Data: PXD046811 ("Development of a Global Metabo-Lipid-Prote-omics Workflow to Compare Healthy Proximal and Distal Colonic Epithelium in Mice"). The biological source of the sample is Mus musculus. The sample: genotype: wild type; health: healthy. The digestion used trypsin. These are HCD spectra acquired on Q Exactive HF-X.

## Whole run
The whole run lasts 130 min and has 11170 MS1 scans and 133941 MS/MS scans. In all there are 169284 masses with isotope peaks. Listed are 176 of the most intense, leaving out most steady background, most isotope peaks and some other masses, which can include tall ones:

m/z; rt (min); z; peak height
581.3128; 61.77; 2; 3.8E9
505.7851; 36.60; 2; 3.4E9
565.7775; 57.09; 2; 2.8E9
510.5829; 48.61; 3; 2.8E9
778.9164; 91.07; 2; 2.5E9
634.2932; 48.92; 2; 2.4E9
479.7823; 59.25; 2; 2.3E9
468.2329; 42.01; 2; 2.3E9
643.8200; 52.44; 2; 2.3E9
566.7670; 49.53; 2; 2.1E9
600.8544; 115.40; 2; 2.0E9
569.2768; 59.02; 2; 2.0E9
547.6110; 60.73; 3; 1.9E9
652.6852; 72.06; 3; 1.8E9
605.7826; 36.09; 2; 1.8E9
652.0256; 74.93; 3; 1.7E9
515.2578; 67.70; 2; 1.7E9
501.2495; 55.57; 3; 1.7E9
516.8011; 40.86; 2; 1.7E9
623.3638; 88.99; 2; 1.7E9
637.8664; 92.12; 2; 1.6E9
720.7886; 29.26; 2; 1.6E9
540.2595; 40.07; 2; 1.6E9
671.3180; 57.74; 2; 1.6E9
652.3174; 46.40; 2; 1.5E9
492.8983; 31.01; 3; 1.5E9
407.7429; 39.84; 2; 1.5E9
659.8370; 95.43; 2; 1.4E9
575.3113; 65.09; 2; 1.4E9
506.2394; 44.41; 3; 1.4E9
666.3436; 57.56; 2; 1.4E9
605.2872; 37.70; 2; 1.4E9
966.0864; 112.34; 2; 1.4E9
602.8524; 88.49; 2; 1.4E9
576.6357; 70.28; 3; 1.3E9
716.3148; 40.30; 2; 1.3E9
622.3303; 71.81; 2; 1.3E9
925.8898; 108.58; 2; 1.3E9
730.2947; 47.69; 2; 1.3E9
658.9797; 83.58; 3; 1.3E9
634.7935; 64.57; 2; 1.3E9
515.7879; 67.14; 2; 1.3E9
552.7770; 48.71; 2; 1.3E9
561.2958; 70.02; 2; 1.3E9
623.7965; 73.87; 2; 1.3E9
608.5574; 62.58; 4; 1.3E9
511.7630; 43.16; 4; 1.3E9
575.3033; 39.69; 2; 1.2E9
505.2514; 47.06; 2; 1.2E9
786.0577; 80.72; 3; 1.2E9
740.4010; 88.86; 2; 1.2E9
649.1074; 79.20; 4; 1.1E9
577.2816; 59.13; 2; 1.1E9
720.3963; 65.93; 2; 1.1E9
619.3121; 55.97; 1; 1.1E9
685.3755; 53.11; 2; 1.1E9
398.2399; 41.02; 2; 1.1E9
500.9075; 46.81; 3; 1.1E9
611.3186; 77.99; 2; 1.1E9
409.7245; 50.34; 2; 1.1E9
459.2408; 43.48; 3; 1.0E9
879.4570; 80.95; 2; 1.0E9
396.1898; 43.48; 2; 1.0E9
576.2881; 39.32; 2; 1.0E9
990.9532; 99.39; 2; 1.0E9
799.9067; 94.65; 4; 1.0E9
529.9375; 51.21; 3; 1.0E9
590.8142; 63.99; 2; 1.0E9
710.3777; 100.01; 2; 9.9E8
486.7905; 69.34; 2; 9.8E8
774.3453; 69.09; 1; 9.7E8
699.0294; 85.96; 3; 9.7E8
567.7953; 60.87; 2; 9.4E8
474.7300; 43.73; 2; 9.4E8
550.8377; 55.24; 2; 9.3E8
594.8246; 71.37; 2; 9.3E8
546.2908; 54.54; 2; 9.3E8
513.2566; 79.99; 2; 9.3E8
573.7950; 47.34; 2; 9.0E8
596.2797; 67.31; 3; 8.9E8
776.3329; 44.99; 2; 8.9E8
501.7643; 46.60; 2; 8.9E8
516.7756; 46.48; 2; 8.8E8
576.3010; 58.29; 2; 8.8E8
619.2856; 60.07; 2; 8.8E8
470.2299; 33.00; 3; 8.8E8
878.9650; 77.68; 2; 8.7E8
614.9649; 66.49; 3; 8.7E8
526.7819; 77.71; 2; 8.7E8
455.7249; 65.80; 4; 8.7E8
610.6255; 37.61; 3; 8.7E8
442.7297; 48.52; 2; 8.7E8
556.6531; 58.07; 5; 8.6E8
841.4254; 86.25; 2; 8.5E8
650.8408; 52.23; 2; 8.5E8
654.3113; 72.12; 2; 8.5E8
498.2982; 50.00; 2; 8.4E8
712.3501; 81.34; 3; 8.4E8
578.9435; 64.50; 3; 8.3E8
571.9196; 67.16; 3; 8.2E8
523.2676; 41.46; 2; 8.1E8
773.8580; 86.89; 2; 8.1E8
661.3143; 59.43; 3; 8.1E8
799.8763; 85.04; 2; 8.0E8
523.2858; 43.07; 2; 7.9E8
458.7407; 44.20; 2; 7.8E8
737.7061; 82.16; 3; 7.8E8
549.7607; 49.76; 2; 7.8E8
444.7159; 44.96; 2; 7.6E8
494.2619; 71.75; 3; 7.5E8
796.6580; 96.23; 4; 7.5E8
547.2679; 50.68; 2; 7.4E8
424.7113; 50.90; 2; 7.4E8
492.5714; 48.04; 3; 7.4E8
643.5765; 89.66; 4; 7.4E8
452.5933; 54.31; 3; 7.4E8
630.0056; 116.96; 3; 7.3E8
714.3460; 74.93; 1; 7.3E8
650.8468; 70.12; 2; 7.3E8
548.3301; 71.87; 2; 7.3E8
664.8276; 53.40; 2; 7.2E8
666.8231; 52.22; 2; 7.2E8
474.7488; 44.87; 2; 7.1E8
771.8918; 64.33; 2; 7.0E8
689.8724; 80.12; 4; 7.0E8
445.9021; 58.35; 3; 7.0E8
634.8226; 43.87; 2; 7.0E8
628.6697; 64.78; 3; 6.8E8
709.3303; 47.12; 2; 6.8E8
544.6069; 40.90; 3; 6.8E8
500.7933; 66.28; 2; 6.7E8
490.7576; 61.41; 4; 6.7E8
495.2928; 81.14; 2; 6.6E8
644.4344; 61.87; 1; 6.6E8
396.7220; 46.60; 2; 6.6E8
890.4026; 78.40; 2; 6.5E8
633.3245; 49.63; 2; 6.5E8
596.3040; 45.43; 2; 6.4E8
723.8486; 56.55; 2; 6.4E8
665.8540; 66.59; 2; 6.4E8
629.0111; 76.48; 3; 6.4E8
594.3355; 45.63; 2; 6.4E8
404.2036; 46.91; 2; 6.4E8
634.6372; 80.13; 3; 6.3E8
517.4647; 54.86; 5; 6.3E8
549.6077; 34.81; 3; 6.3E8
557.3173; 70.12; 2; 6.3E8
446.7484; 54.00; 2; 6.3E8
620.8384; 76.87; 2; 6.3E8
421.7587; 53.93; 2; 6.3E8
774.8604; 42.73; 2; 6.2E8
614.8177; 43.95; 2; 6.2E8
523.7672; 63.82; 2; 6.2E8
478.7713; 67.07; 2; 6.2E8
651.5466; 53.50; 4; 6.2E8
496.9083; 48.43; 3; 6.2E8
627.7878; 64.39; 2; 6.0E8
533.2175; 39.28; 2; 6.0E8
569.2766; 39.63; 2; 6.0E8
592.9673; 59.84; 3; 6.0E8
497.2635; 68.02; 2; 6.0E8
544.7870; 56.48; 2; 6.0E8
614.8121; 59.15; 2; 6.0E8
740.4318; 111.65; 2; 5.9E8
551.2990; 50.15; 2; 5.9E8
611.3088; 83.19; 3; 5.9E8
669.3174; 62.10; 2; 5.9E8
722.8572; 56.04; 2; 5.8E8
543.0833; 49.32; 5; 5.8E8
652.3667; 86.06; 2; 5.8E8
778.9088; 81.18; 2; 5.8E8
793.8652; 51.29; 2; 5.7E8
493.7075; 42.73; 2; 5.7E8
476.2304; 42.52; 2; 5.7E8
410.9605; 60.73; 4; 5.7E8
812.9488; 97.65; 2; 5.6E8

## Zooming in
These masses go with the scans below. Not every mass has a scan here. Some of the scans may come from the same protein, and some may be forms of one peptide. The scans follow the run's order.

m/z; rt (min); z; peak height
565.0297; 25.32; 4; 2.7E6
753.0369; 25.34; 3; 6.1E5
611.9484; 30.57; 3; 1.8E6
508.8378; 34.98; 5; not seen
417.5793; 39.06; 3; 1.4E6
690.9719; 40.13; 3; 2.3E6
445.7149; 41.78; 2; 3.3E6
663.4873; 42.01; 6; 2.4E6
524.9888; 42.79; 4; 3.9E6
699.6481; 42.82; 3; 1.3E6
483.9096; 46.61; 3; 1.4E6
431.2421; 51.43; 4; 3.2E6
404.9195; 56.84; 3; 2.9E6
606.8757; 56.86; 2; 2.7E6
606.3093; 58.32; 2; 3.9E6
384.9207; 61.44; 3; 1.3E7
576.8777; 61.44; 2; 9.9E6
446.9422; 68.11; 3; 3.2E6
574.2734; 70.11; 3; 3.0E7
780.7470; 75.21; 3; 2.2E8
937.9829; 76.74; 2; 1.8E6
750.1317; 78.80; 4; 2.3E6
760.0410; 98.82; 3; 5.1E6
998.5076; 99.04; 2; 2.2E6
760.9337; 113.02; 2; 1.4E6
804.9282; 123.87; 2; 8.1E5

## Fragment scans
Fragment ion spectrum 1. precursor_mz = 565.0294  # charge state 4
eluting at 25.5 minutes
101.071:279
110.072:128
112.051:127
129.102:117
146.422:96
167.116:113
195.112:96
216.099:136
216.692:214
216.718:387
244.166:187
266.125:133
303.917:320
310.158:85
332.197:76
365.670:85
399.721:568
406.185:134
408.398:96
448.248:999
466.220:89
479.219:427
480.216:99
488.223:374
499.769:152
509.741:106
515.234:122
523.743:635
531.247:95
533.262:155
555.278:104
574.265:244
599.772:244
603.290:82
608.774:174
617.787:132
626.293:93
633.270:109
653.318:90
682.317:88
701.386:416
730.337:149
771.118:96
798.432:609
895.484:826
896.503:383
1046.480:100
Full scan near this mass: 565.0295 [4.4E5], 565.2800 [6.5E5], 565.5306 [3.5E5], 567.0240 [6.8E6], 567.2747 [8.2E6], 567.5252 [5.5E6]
Peak assignments: 101.071 immonium Q; 110.072 immonium H; 129.102 y1-H2O; 167.116 PP-CO internal; 195.112 PP internal; 216.099 SQ internal; 244.166 y2; 266.125 b2; 365.670 b6 2+; 399.721 y8 2+; 448.248 y9 2+; 479.219 b9-H2O 2+; 488.223 b9 2+; 515.234 b10-NH3 2+; 523.743 b10 2+; 531.247 b4; 555.278 PPSTTA internal; 574.265 b11 2+; 608.774 b12-H2O 2+; 617.787 b12 2+; 701.386 y7; 730.337 b6; 798.432 y8; 895.484 y9; 1046.480 b10
Putative peptide: HQHQAQTSGATSQPPPSTTAPK [confident]
Source protein: Myosin XVB (Myo15b, I7HPW8)

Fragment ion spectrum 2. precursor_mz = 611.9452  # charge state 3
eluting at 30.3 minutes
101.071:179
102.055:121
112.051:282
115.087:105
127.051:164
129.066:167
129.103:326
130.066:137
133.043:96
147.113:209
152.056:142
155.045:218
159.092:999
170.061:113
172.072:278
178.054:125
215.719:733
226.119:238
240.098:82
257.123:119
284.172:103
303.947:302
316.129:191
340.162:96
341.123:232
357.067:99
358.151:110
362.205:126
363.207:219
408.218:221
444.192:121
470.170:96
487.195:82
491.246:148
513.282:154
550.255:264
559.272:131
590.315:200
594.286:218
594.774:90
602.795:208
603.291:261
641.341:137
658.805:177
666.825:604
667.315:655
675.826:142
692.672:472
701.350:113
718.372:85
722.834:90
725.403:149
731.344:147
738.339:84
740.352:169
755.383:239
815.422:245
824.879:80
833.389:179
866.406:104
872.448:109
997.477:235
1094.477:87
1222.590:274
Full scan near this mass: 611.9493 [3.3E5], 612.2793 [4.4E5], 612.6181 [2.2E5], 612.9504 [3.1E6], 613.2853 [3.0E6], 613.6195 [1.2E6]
Peak assignments: 101.071 immonium Q; 102.055 immonium E; 129.103 y1-H2O; 133.043 immonium C(cam); 147.113 y1; 362.205 y3; 408.218 y7 2+; 491.246 y4; 559.272 b5; 590.315 y5; 701.350 y6-NH3; 718.372 y6; 815.422 y7; 872.448 y8
Putative peptide: KSDVEC(+57.02)ENGPQVESQK [probable]
Source protein: Sickle tail protein (Skt, A2AQ25)

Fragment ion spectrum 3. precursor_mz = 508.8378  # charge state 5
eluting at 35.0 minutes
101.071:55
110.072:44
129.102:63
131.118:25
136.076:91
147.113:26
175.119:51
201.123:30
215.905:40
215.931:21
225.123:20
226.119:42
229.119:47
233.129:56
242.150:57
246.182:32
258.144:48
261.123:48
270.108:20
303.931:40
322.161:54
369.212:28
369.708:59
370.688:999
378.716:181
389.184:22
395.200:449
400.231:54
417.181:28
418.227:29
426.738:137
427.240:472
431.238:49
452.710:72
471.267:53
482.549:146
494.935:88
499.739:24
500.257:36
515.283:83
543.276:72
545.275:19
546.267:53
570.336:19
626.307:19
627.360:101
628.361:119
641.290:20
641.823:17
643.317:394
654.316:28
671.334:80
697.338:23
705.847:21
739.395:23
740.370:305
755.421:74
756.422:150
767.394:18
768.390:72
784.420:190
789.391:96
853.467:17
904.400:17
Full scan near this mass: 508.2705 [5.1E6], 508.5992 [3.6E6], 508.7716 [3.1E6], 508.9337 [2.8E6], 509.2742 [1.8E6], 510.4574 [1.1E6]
Peak assignments: 101.071 immonium Q; 110.072 immonium H; 129.102 y1-H2O; 147.113 y1; 246.182 y2; 258.144 y5 2+; 417.181 b7 2+; 418.227 y4; 515.283 y5; 546.267 y16 3+; 904.400 b8
Putative peptide: HQEETAHAPGQPLHC(+57.02)STGSPGDVK [probable]
Source protein: Sickle tail protein (Skt, A2AQ25)
Likely co-fragmented peptide: YPQGVAPQR/2 at m/z 508.27, with 175.119 y1; 261.123 b2; 389.184 b3; 400.231 y3; 471.267 y4; 545.275 b5; 570.336 y5; 627.360 y6; 755.421 y7

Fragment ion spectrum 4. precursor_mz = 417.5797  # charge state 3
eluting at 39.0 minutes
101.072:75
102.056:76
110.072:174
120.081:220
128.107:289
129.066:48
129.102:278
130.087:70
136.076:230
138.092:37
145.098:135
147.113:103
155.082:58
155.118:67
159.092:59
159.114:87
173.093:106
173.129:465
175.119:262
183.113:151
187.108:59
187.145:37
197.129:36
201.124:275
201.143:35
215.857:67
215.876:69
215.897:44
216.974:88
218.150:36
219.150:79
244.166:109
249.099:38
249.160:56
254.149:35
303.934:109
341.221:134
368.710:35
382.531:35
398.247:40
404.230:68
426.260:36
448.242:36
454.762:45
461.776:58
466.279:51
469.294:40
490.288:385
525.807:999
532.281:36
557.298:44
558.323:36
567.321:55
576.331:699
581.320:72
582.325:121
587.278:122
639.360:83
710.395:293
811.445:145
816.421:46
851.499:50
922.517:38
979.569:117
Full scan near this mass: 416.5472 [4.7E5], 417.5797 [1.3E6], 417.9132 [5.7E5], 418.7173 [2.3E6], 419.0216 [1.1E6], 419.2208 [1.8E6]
Peak assignments: 101.072 AG-CO internal; 129.066 AG internal; 129.102 y1-H2O; 130.087 y1-NH3; 145.098 TA-CO internal; 147.113 y1; 155.082 GP internal; 173.093 TA internal; 173.129 a2; 183.113 b2-H2O; 201.124 b2; 244.166 y2; 254.149 b3-H2O; 341.221 y3; 426.260 y8 2+; 461.776 y9 2+; 490.288 y10 2+; 525.807 y11 2+; 567.321 y12-H2O 2+; 576.331 y12 2+; 582.325 y6; 979.569 y10
Putative peptide: VTAGALRPSGPPK [confident]
Source protein: Sickle tail protein (Skt, A2AQ25)

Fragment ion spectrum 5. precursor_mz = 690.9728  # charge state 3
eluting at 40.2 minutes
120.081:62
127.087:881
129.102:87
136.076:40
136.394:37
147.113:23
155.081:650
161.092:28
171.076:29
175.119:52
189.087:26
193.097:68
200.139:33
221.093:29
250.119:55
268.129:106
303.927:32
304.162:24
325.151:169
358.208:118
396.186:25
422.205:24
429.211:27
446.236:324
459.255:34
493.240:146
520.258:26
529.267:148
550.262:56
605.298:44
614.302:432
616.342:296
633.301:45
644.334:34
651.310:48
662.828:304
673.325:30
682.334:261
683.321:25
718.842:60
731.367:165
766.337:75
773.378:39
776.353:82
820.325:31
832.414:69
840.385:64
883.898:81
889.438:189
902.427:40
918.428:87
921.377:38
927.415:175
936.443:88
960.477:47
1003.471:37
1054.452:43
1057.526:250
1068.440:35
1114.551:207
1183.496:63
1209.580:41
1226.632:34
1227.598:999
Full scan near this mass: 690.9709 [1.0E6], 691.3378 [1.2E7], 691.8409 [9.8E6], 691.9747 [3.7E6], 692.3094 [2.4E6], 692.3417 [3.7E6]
Peak assignments: 120.081 immonium F; 129.102 y1-H2O; 147.113 y1; 161.092 a2; 171.076 b2-H2O; 189.087 b2; 358.208 y3; 459.255 y4; 644.334 y6; 773.378 y7; 820.325 b7; 902.427 y8; 921.377 b8; 1003.471 y9; 1068.440 b9
Putative peptide: TSEC(+57.02)RADTFTEENATPNK [probable]
Source protein: Sickle tail protein (Skt, A2AQ25)

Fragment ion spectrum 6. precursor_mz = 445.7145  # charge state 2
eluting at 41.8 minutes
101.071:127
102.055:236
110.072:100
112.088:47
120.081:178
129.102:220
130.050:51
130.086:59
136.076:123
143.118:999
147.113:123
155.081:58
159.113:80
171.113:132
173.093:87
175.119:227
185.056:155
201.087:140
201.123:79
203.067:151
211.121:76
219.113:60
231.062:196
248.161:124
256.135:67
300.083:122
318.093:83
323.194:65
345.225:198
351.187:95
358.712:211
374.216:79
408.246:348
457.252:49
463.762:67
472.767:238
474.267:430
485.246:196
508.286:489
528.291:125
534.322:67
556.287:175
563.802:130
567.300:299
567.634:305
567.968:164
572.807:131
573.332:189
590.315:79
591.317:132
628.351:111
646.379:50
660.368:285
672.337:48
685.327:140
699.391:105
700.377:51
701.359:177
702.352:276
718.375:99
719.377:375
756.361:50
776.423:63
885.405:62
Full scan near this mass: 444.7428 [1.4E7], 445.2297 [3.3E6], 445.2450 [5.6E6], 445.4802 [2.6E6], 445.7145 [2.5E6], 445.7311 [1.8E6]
Peak assignments: 102.055 immonium E; 112.088 immonium R-NH3; 175.119 y1; 203.067 a2; 231.062 b2; 300.083 b3-H2O; 318.093 b3; 345.225 y3; 474.267 y4; 573.332 y5; 660.368 y6
Putative peptide: DDSVEGLR [confident]
Source protein: Vacuolar protein-sorting-associated protein 36 (Vps36, Q91XD6)

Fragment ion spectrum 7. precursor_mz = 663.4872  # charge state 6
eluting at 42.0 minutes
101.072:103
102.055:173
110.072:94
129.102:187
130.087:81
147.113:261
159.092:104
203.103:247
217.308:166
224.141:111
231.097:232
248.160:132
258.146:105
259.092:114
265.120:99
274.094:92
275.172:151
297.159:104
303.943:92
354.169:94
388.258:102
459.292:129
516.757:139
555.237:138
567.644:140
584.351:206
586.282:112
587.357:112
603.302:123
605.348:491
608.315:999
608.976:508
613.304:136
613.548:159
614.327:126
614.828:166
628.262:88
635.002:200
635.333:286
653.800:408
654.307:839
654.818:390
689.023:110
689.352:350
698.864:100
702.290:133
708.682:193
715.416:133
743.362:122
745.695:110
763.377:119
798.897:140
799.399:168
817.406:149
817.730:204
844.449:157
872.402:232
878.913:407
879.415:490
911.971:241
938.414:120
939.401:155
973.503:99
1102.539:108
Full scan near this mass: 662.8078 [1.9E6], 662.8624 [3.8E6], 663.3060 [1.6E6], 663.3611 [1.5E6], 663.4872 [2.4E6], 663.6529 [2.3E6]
Peak assignments: 101.072 immonium Q; 102.055 immonium E; 110.072 immonium H; 297.159 PAQ internal; 584.351 y5; 608.315 y17 3+; 628.262 PTQGED internal; 654.307 b6-H2O; 708.682 y20 3+; 743.362 b7; 817.406 y23 3+; 872.402 b8; 911.971 y17 2+
Putative peptide: AVKEDEAEPAQEEVPTQGEDPPVHSSNSAPQHPKPSR isolated at M+1 [unlikely]
Source protein: Myosin XVB (Myo15b, I7HPW8), if the peptide is right

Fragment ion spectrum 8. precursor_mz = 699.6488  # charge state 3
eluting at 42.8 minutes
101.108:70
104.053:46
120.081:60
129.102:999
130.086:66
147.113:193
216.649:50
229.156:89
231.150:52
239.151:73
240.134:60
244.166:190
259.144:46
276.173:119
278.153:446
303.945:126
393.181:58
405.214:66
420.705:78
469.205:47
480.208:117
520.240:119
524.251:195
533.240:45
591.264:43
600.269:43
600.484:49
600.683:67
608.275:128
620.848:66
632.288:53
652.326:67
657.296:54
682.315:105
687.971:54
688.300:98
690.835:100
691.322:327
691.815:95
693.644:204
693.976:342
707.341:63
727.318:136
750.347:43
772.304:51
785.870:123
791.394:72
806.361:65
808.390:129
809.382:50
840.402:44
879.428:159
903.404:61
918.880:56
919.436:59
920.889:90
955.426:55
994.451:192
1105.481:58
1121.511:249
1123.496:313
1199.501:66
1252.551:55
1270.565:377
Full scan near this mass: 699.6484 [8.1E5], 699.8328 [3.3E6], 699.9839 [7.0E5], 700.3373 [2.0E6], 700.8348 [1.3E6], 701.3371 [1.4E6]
Peak assignments: 101.108 immonium K; 120.081 b2-H2O 2+; 129.102 y1-H2O; 130.086 y1-NH3; 147.113 y1; 239.151 b2-H2O; 240.134 b2-NH3; 244.166 y2; 393.181 b7 2+; 420.705 y7 2+; 469.205 b4-NH3; 533.240 y4; 693.644 prec-H2O 3+; 693.976 prec-NH3 3+; 727.318 y6; 806.361 y14 2+; 840.402 y7; 918.880 b16-NH3 2+; 920.889 y16 2+; 955.426 y8; 1199.501 y10
Putative peptide: QKNN(+0.98)GQNLDEDLGHC(+57.02)EPK [probable]; or QKN(+0.98)NGQNLDEDLGHC(+57.02)EPK [unlikely]
Positional isomers that this scan does not fully resolve.
Source protein: GrpE protein homolog 1, mitochondrial (Grpel1, Q99LP6)

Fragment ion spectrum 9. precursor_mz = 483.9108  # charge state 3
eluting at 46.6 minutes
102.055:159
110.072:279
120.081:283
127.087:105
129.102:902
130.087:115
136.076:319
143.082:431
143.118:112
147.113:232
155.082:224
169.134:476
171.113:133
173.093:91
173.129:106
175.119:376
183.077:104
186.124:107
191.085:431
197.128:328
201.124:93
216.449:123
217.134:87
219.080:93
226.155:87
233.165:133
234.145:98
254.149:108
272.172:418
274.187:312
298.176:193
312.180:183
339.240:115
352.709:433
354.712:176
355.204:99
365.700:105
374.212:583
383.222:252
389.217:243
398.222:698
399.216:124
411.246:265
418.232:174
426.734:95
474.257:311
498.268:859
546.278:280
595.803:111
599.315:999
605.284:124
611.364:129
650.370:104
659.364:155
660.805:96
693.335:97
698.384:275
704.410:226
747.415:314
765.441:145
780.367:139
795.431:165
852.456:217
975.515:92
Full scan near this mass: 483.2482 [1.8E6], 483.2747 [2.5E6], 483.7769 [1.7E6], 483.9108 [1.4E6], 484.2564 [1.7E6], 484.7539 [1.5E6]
Peak assignments: 102.055 immonium E; 110.072 immonium H; 120.081 immonium F; 136.076 immonium Y; 175.119 y1; 274.187 y2; 389.217 y3
Putative peptide: KNLEFYHEDVR [possible]; or PKVC(+57.02)GKGAENFDK [unlikely]
Another sequence also explains some of the peaks.
Source protein: Sickle tail protein (Skt, A2AQ25), if the peptide is right

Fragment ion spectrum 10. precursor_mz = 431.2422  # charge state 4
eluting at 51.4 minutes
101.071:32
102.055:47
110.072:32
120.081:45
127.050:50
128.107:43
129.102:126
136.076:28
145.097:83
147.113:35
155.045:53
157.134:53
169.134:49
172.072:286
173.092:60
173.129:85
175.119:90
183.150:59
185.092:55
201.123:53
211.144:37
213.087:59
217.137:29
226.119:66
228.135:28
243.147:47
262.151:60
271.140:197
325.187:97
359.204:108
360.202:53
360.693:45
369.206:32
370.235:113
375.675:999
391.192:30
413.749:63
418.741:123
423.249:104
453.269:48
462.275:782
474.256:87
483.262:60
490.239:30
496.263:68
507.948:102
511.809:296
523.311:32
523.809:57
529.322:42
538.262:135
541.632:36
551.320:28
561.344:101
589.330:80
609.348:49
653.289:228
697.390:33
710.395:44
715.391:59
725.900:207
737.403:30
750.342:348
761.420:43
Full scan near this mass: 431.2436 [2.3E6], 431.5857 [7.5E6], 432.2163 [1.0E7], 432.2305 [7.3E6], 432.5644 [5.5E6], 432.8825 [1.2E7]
Compared with scan 4, the neutral mass is about 471.22 Da heavier. Shared peaks include that scan's b2. Moved by the same mass, divided by the ion's charge: scan 4's y2 to 715.391 (y5 here), y9 2+ to 697.390 (y12 2+ here), y10 2+ to 725.900 (y13 2+ here), y11 2+ to 761.420 (y14 2+ here).
Peak assignments: 102.055 immonium E; 173.129 a2; 175.119 y1; 201.123 b2; 490.239 y3; 507.948 y14 3+; 541.632 y15 3+; 697.390 y12 2+; 715.391 y5; 725.900 y13 2+; 761.420 y14 2+
Putative peptide: VTAGALRPSGPPKWER [probable]
Source protein: Sickle tail protein (Skt, A2AQ25)
Likely co-fragmented peptide: ESLEVQIHPSR/3 at m/z 432.23, with 262.151 y2; 359.204 y3; 496.263 y4; 609.348 y5; 737.403 y6

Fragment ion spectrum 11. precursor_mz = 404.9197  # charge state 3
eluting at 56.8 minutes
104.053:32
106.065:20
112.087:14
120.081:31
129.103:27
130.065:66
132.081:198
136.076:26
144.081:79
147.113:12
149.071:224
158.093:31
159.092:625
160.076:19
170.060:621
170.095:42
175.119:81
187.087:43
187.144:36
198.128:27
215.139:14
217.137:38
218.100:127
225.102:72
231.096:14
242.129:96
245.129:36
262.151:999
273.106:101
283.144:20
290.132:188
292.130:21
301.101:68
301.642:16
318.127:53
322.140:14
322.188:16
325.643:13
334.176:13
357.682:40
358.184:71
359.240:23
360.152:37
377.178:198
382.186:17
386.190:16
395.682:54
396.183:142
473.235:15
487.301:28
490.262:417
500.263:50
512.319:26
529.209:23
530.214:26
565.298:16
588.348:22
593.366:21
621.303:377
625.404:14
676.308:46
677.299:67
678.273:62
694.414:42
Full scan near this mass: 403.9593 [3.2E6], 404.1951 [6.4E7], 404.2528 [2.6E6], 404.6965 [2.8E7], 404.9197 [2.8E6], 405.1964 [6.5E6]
Peak assignments: 112.087 immonium R-NH3; 120.081 b2-H2O 2+; 158.093 y1-NH3; 175.119 y1; 359.240 y3; 487.301 y4; 512.319 b5; 588.348 y5; 625.404 b6
Putative peptide: KQLAALTQAIR [probable]
Source protein: Sickle tail protein (Skt, A2AQ25)

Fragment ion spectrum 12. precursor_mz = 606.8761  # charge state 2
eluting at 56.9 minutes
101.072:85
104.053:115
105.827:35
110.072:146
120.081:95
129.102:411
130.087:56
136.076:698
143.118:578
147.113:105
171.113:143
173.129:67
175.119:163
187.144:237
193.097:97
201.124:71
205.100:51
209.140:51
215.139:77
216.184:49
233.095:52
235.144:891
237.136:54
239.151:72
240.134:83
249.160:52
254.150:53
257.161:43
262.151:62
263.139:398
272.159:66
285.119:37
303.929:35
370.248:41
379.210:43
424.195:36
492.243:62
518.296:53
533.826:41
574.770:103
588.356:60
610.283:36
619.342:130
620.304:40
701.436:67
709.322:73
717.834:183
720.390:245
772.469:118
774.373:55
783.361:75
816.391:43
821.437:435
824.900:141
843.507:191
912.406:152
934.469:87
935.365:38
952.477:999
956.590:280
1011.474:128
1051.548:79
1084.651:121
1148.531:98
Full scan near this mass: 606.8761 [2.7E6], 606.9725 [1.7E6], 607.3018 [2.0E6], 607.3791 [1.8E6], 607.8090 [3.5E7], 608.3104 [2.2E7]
Peak assignments: 101.072 immonium Q; 175.119 y1; 239.151 b2-H2O; 240.134 b2-NH3; 257.161 b2; 370.248 b3; 533.826 y10-H2O 2+; 701.436 y6; 772.469 y7; 843.507 y8; 956.590 y9; 1084.651 y10
Putative peptide: KQLAALTQAIR [probable]
Source protein: Sickle tail protein (Skt, A2AQ25)
Likely co-fragmented peptide: YVMTTTTLER/2 at m/z 607.81, with 263.139 b2; 518.296 y4; 619.342 y5; 720.390 y6; 821.437 y7; 952.477 y8; 1051.548 y9

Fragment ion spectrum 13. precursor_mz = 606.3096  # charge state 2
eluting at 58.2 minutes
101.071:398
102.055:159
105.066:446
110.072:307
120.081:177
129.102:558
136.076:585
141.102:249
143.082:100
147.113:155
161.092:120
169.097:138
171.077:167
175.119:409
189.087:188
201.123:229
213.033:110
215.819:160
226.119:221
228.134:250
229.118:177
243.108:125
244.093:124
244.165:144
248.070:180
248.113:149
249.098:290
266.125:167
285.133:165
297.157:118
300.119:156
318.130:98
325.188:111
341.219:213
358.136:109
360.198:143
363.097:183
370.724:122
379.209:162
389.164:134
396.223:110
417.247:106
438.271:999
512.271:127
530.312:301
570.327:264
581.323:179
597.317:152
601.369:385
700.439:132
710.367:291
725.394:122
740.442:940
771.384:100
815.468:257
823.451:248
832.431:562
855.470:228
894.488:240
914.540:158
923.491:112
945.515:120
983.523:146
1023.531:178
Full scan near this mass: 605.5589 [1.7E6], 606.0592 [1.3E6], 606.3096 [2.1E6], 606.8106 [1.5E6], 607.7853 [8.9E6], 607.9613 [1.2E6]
Peak assignments: 102.055 immonium E; 120.081 immonium F; 161.092 a2; 171.077 b2-H2O; 175.119 y1; 189.087 b2; 300.119 b3-H2O; 318.130 b3; 389.164 b4; 512.271 y8 2+; 581.323 y4; 710.367 y5; 823.451 y6; 894.488 y7; 1023.531 y8
Putative peptide: STEALEFMKR [confident]
Source protein: BSD domain-containing protein 1 (Bsdc1, Q80Y55)
Likely co-fragmented peptide: APQVYTIPPPK/2 at m/z 605.85, with 147.113 y1; 169.097 b2; 244.165 y2; 297.157 b3; 341.219 y3; 396.223 b4; 438.271 y4; 815.468 y7; 914.540 y8

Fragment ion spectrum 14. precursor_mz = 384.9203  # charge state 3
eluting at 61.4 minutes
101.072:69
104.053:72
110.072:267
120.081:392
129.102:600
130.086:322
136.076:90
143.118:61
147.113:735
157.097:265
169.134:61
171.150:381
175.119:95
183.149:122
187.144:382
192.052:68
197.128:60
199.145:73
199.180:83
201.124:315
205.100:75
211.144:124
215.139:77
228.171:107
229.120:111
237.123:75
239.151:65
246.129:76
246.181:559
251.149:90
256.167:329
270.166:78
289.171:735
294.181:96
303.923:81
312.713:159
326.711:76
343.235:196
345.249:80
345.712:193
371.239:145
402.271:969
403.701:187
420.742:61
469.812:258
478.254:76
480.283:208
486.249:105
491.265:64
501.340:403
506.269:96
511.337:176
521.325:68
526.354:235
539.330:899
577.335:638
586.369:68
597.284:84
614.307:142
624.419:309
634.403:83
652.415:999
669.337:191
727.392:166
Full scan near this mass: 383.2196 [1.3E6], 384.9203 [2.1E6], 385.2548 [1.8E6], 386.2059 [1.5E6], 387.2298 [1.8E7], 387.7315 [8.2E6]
Peak assignments: 129.102 y1-H2O; 130.086 y1-NH3; 147.113 y1; 157.097 VG internal; 171.150 VV-CO internal; 187.144 a2; 197.128 b2-H2O; 199.145 VV internal; 215.139 b2; 228.171 y2-H2O; 246.181 y2; 256.167 VGV internal; 270.166 b5 2+; 326.711 b6 2+; 343.235 y7 2+; 345.249 y3; 371.239 b3; 402.271 y4; 469.812 y9 2+; 501.340 y5; 511.337 a5; 521.325 b5-H2O; 526.354 y10 2+; 539.330 b5; 624.419 a6; 634.403 b6-H2O; 652.415 b6
Putative peptide: TLRPALVGVVK [confident]
Source protein: GrpE protein homolog 1, mitochondrial (Grpel1, Q99LP6)

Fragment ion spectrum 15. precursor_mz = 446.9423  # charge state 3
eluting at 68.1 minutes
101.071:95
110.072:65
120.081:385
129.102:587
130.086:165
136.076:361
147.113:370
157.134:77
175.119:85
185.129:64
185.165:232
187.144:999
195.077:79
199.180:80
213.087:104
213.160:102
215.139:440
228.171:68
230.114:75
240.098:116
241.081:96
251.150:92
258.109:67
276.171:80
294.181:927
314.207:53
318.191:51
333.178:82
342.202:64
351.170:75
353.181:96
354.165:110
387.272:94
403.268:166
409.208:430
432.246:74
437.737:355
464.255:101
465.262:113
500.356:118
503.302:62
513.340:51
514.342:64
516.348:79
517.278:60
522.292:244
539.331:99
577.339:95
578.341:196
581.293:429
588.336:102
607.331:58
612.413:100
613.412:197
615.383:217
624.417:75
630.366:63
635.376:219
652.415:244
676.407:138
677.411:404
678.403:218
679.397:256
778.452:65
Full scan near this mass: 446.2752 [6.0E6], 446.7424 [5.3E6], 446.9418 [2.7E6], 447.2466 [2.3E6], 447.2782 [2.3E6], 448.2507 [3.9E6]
Compared with scan 14, the neutral mass is about 186.07 Da heavier. Recurring here: that scan's b2, b5 and b6. Shifted by that mass: that scan's y1 to 333.178 (y3 here), y2 to 432.246 (y4 here), y4 to 588.336 (y6 here).
Peak assignments: 187.144 a2; 215.139 b2; 333.178 y3; 432.246 y4; 539.331 b5; 588.336 y6; 624.417 a6; 652.415 b6
Putative peptide: TLRPALVGVVKDA [confident]
Source protein: GrpE protein homolog 1, mitochondrial (Grpel1, Q99LP6)
Likely co-fragmented peptide: TLVLLM(+15.99)GK/2 at m/z 445.77, with 147.113 y1; 314.207 b3; 351.170 y3; 464.255 y4; 577.339 y5; 676.407 y6

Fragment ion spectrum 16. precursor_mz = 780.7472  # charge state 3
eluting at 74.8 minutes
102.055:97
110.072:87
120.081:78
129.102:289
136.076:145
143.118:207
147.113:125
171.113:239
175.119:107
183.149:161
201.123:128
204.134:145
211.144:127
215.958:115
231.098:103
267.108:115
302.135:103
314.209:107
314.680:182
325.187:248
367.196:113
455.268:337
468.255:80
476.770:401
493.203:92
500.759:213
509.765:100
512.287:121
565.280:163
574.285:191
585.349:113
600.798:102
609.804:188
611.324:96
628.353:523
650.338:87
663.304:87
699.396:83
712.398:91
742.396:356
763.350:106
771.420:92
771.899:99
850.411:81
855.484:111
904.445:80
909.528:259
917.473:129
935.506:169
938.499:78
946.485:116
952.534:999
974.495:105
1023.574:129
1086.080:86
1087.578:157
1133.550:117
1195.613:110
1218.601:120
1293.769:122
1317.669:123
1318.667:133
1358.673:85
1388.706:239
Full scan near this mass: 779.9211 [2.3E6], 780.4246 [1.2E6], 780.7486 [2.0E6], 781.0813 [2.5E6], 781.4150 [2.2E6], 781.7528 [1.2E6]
Peak assignments: -
Putative peptide: not identified

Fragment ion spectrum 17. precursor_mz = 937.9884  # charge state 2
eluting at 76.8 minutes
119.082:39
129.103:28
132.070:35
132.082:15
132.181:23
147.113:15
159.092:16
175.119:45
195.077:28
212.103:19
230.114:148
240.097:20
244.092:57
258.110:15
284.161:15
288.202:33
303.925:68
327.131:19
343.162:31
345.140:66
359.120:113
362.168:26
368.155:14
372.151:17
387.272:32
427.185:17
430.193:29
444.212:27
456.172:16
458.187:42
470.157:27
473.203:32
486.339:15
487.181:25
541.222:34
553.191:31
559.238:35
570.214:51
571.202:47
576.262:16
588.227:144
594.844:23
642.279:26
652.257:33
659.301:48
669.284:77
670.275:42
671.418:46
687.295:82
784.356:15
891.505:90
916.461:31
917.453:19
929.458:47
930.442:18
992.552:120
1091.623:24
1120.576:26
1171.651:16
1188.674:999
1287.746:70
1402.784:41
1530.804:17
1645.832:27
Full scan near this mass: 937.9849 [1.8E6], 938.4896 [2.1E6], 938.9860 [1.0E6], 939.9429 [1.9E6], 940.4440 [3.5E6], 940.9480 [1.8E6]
Peak assignments: 175.119 y1; 212.103 b2-H2O; 230.114 b2; 244.092 QD internal; 288.202 y2; 327.131 b3-H2O; 343.162 QDV internal; 345.140 b3; 359.120 DQD internal; 372.151 QDQ internal; 387.272 y3; 456.172 b4-NH3; 458.187 DQDV internal; 473.203 b4; 486.339 y4; 487.181 QDQD internal; 570.214 b5-H2O; 571.202 b5-NH3; 588.227 b5; 594.844 y11 2+; 659.301 a6; 669.284 b6-H2O; 670.275 b6-NH3; 671.418 y6; 687.295 b6; 784.356 b7; 891.505 y8; 992.552 y9; 1091.623 y10; 1171.651 y11-NH3; 1188.674 y11; 1287.746 y12; 1402.784 y13
Putative peptide: TQDQDVPVTGYGQVVLR [confident]
Source protein: Sickle tail protein (Skt, A2AQ25)

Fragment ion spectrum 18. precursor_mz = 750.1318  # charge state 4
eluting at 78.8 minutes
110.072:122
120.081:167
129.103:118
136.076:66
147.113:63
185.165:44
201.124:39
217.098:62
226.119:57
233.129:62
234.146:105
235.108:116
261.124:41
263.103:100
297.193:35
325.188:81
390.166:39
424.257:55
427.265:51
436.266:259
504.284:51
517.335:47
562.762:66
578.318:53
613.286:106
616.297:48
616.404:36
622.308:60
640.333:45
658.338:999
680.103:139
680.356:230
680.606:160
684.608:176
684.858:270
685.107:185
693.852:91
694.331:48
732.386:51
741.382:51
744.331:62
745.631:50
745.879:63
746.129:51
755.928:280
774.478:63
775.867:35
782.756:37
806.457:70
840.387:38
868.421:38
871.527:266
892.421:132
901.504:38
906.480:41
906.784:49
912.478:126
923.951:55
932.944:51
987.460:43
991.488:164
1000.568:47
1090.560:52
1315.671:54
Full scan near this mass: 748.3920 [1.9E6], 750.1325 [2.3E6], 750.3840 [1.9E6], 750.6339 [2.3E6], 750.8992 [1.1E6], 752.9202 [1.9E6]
Peak assignments: 110.072 immonium H; 120.081 immonium F; 129.103 y1-H2O; 136.076 immonium Y; 147.113 y1; 234.146 y2; 235.108 a2; 263.103 b2; 390.166 PYE internal; 427.265 y9-H2O 2+; 436.266 y9 2+; 504.284 y15 3+; 517.335 y5; 616.404 y6; 640.333 PVEGKE internal; 684.608 y25 4+; 684.858 y25 4+ isotope; 685.107 y25 4+ 2nd isotope; 744.331 b12 2+; 745.631 prec-H2O 4+; 745.879 prec-NH3 4+; 746.129 prec-NH3 4+ isotope; 755.928 y15 2+; 774.478 y8; 782.756 y22 3+; 806.457 y16 2+; 871.527 y9; 912.478 y25 3+; 1000.568 y10
Putative peptide: FDPYEHEALFHTPVEGKEPGTVALVSK [probable]
Source protein: GrpE protein homolog 1, mitochondrial (Grpel1, Q99LP6)

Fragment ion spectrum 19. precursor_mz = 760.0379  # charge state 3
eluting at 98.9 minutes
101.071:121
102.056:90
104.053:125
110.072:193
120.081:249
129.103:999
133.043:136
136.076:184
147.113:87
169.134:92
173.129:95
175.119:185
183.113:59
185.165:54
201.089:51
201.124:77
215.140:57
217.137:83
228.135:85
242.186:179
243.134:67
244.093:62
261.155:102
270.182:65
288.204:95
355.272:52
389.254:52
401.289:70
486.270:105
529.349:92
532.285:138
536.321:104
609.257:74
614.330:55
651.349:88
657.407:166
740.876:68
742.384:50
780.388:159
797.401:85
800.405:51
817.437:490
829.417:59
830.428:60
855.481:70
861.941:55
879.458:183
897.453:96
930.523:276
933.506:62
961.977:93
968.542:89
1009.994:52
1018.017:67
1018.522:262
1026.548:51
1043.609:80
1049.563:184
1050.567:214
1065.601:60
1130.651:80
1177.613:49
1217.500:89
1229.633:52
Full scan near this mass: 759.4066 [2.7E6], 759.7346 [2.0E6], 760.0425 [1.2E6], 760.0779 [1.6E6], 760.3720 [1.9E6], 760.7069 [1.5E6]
Peak assignments: 101.071 immonium Q; 102.056 a1; 110.072 immonium H; 120.081 immonium F; 133.043 immonium C(cam); 136.076 immonium Y; 175.119 y1; 244.093 b2; 288.204 y2; 401.289 y3; 529.349 y4; 609.257 b10-H2O 2+; 657.407 y5; 800.405 y6-NH3; 817.437 y6; 930.523 y7; 1018.017 y16 2+; 1043.609 y8; 1130.651 y9; 1217.500 b10-H2O
Putative peptide: ENFSHPYC(+57.02)LSLLC(+57.02)QQILR [probable]
Source protein: Myosin XVB (Myo15b, I7HPW8)
Likely co-fragmented peptide: LKLEAELGNMQGLVEDFKNK/3 at m/z 759.40, with 147.113 y1; 242.186 b2; 261.155 y2; 355.272 b3; 389.254 y3; 536.321 y4; 651.349 y5; 780.388 y6; 879.458 y7; 968.542 b9; 1049.563 y9

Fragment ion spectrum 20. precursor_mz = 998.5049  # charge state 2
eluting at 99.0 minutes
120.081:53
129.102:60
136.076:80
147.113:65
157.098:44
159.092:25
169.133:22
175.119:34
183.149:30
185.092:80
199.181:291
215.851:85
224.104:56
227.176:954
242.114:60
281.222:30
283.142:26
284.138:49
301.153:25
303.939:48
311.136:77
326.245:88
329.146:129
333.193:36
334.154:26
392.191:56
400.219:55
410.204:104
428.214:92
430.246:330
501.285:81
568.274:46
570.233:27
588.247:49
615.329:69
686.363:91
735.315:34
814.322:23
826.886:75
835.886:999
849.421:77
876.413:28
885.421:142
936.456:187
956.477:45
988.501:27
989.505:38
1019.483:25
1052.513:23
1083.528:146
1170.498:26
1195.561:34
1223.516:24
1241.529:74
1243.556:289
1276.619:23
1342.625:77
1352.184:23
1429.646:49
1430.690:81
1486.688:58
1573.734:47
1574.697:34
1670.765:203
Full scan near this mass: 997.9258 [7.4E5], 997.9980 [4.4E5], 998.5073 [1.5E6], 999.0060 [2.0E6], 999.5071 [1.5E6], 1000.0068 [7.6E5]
Peak assignments: 120.081 immonium F; 129.102 y1-H2O; 136.076 immonium Y; 147.113 y1; 157.098 PS-CO internal; 159.092 immonium W; 185.092 PS internal; 199.181 a2; 224.104 PSG-H2O internal; 227.176 b2; 242.114 PSG internal; 283.142 NAP internal; 284.138 PW internal; 326.245 b3; 329.146 PSGS internal; 333.193 y2; 428.214 PSGSV internal; 430.246 y3; 501.285 y4; 588.247 PSGSVC(+57.02) internal; 615.329 y5; 686.363 y6; 826.886 y15-H2O 2+; 835.886 y15 2+; 849.421 y7; 876.413 y16-H2O 2+; 885.421 y16 2+; 936.456 y8; 989.505 prec-H2O 2+; 1083.528 y9; 1243.556 y10; 1342.625 y11; 1429.646 y12; 1486.688 y13; 1670.765 y15
Putative peptide: LLVPSGSVC(+57.02)FSYANAPWK [confident]
Source protein: Myosin XVB (Myo15b, I7HPW8)

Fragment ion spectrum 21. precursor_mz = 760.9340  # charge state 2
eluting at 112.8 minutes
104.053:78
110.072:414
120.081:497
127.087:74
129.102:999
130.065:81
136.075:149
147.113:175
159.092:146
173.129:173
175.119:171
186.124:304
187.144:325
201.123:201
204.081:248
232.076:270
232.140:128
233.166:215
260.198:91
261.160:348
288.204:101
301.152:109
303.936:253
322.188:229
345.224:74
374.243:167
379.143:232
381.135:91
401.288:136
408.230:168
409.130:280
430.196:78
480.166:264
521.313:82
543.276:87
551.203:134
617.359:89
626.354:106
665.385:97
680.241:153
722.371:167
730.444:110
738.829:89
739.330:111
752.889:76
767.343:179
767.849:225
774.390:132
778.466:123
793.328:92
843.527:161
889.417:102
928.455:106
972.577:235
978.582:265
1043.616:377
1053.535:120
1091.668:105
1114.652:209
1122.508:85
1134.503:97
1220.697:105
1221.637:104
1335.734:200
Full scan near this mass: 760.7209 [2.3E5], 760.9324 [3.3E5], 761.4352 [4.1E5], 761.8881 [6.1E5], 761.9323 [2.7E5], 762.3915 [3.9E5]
Peak assignments: 129.102 y1-H2O; 136.075 immonium Y; 147.113 y1; 186.124 b2; 260.198 y2; 301.152 b3; 430.196 b4; 543.276 b5; 665.385 y5; 778.466 y6; 978.582 y8; 1091.668 y9; 1220.697 y10; 1335.734 y11
Putative peptide: GKDELSLLYELLK [confident]
Source protein: Myosin XVB (Myo15b, I7HPW8)

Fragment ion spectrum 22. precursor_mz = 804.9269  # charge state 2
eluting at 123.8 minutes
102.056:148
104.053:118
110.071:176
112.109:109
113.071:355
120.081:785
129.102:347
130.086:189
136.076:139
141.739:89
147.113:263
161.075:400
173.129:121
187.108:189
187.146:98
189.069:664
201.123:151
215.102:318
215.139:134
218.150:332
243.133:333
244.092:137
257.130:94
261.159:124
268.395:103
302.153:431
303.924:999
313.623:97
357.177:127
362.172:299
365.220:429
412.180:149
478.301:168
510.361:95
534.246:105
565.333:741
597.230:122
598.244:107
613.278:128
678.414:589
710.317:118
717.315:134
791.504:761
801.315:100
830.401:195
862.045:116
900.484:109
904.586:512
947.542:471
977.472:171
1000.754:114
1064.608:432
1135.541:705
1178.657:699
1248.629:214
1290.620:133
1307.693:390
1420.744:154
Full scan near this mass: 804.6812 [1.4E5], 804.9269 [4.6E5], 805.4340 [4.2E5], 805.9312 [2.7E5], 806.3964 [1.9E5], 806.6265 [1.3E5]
Peak assignments: 102.056 immonium E; 104.053 immonium M; 120.081 immonium F; 129.102 y1-H2O; 130.086 y1-NH3; 147.113 y1; 161.075 a2; 189.069 b2; 201.123 y2-NH3; 215.139 LE-CO internal; 218.150 y2; 243.133 LE internal; 244.092 EN internal; 261.159 LF internal; 302.153 b3; 357.177 LEN internal; 365.220 y3; 478.301 y4; 565.333 y5; 678.414 y6; 791.504 y7; 904.586 y8; 1064.608 y9; 1178.657 y10; 1307.693 y11
Putative peptide: GMLENC(+57.02)ILLSLFAK [confident]
Source protein: Succinate dehydrogenase assembly factor 2, mitochondrial (Sdhaf2, Q8C6I2)
Likely co-fragmented peptide: DVFLGTFLYEYSR/2 at m/z 805.40, with 215.102 b2; 362.172 b3; 717.315 y5; 830.401 y6; 977.472 y7; 1135.541 y9; 1248.629 y10

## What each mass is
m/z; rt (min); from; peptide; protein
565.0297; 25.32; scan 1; HQHQAQTSGATSQPPPSTTAPK; Myo15b
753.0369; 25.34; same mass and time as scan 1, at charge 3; HQHQAQTSGATSQPPPSTTAPK; Myo15b
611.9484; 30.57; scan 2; KSDVEC(+57.02)ENGPQVESQK; Skt
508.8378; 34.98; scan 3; HQEETAHAPGQPLHC(+57.02)STGSPGDVK; Skt
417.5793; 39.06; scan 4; VTAGALRPSGPPK; Skt
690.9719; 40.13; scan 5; TSEC(+57.02)RADTFTEENATPNK; Skt
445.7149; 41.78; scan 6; DDSVEGLR; Vps36
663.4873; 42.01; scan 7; AVKEDEAEPAQEEVPTQGEDPPVHSSNSAPQHPKPSR isolated at M+1 (only a guess); Myo15b, if the peptide is right
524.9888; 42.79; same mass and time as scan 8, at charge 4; QKNN(+0.98)GQNLDEDLGHC(+57.02)EPK (site uncertain); Grpel1
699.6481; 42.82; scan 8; QKNN(+0.98)GQNLDEDLGHC(+57.02)EPK (site uncertain); Grpel1
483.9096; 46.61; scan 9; KNLEFYHEDVR (uncertain); Skt, if the peptide is right
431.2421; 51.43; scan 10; VTAGALRPSGPPKWER; Skt
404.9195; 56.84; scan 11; KQLAALTQAIR; Skt
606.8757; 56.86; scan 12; KQLAALTQAIR; Skt
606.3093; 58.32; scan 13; STEALEFMKR; Bsdc1
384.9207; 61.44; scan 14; TLRPALVGVVK; Grpel1
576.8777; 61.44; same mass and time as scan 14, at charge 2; TLRPALVGVVK; Grpel1
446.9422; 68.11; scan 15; TLRPALVGVVKDA; Grpel1
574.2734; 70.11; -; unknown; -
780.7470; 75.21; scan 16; unknown; -
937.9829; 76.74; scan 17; TQDQDVPVTGYGQVVLR; Skt
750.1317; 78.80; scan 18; FDPYEHEALFHTPVEGKEPGTVALVSK; Grpel1
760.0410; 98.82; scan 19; ENFSHPYC(+57.02)LSLLC(+57.02)QQILR; Myo15b
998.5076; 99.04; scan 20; LLVPSGSVC(+57.02)FSYANAPWK; Myo15b
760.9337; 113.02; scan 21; GKDELSLLYELLK; Myo15b
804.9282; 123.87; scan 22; GMLENC(+57.02)ILLSLFAK; Sdhaf2

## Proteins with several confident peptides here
- Scans 1, 19, 20 and 21: 4 peptides of Myosin XVB (Myo15b, I7HPW8). These scans cover residues 1909-1930, 2234-2251, 2263-2280 and 2621-2633 of its 3033 residues. Scan 7 may belong here too.
- Scans 2, 3, 4, 5, 10, 11, 12 and 17: 7 peptides of Sickle tail protein (Skt, A2AQ25). These scans cover residues 851-874, 1191-1222, 1234-1251, 1340-1356 and 1582-1592 of its 1946 residues. Scan 9 may belong here too.
- Scans 8, 14, 15 and 18: 4 peptides of GrpE protein homolog 1, mitochondrial (Grpel1, Q99LP6). These scans cover residues 33-50, 170-196 and 205-217 of its 217 residues.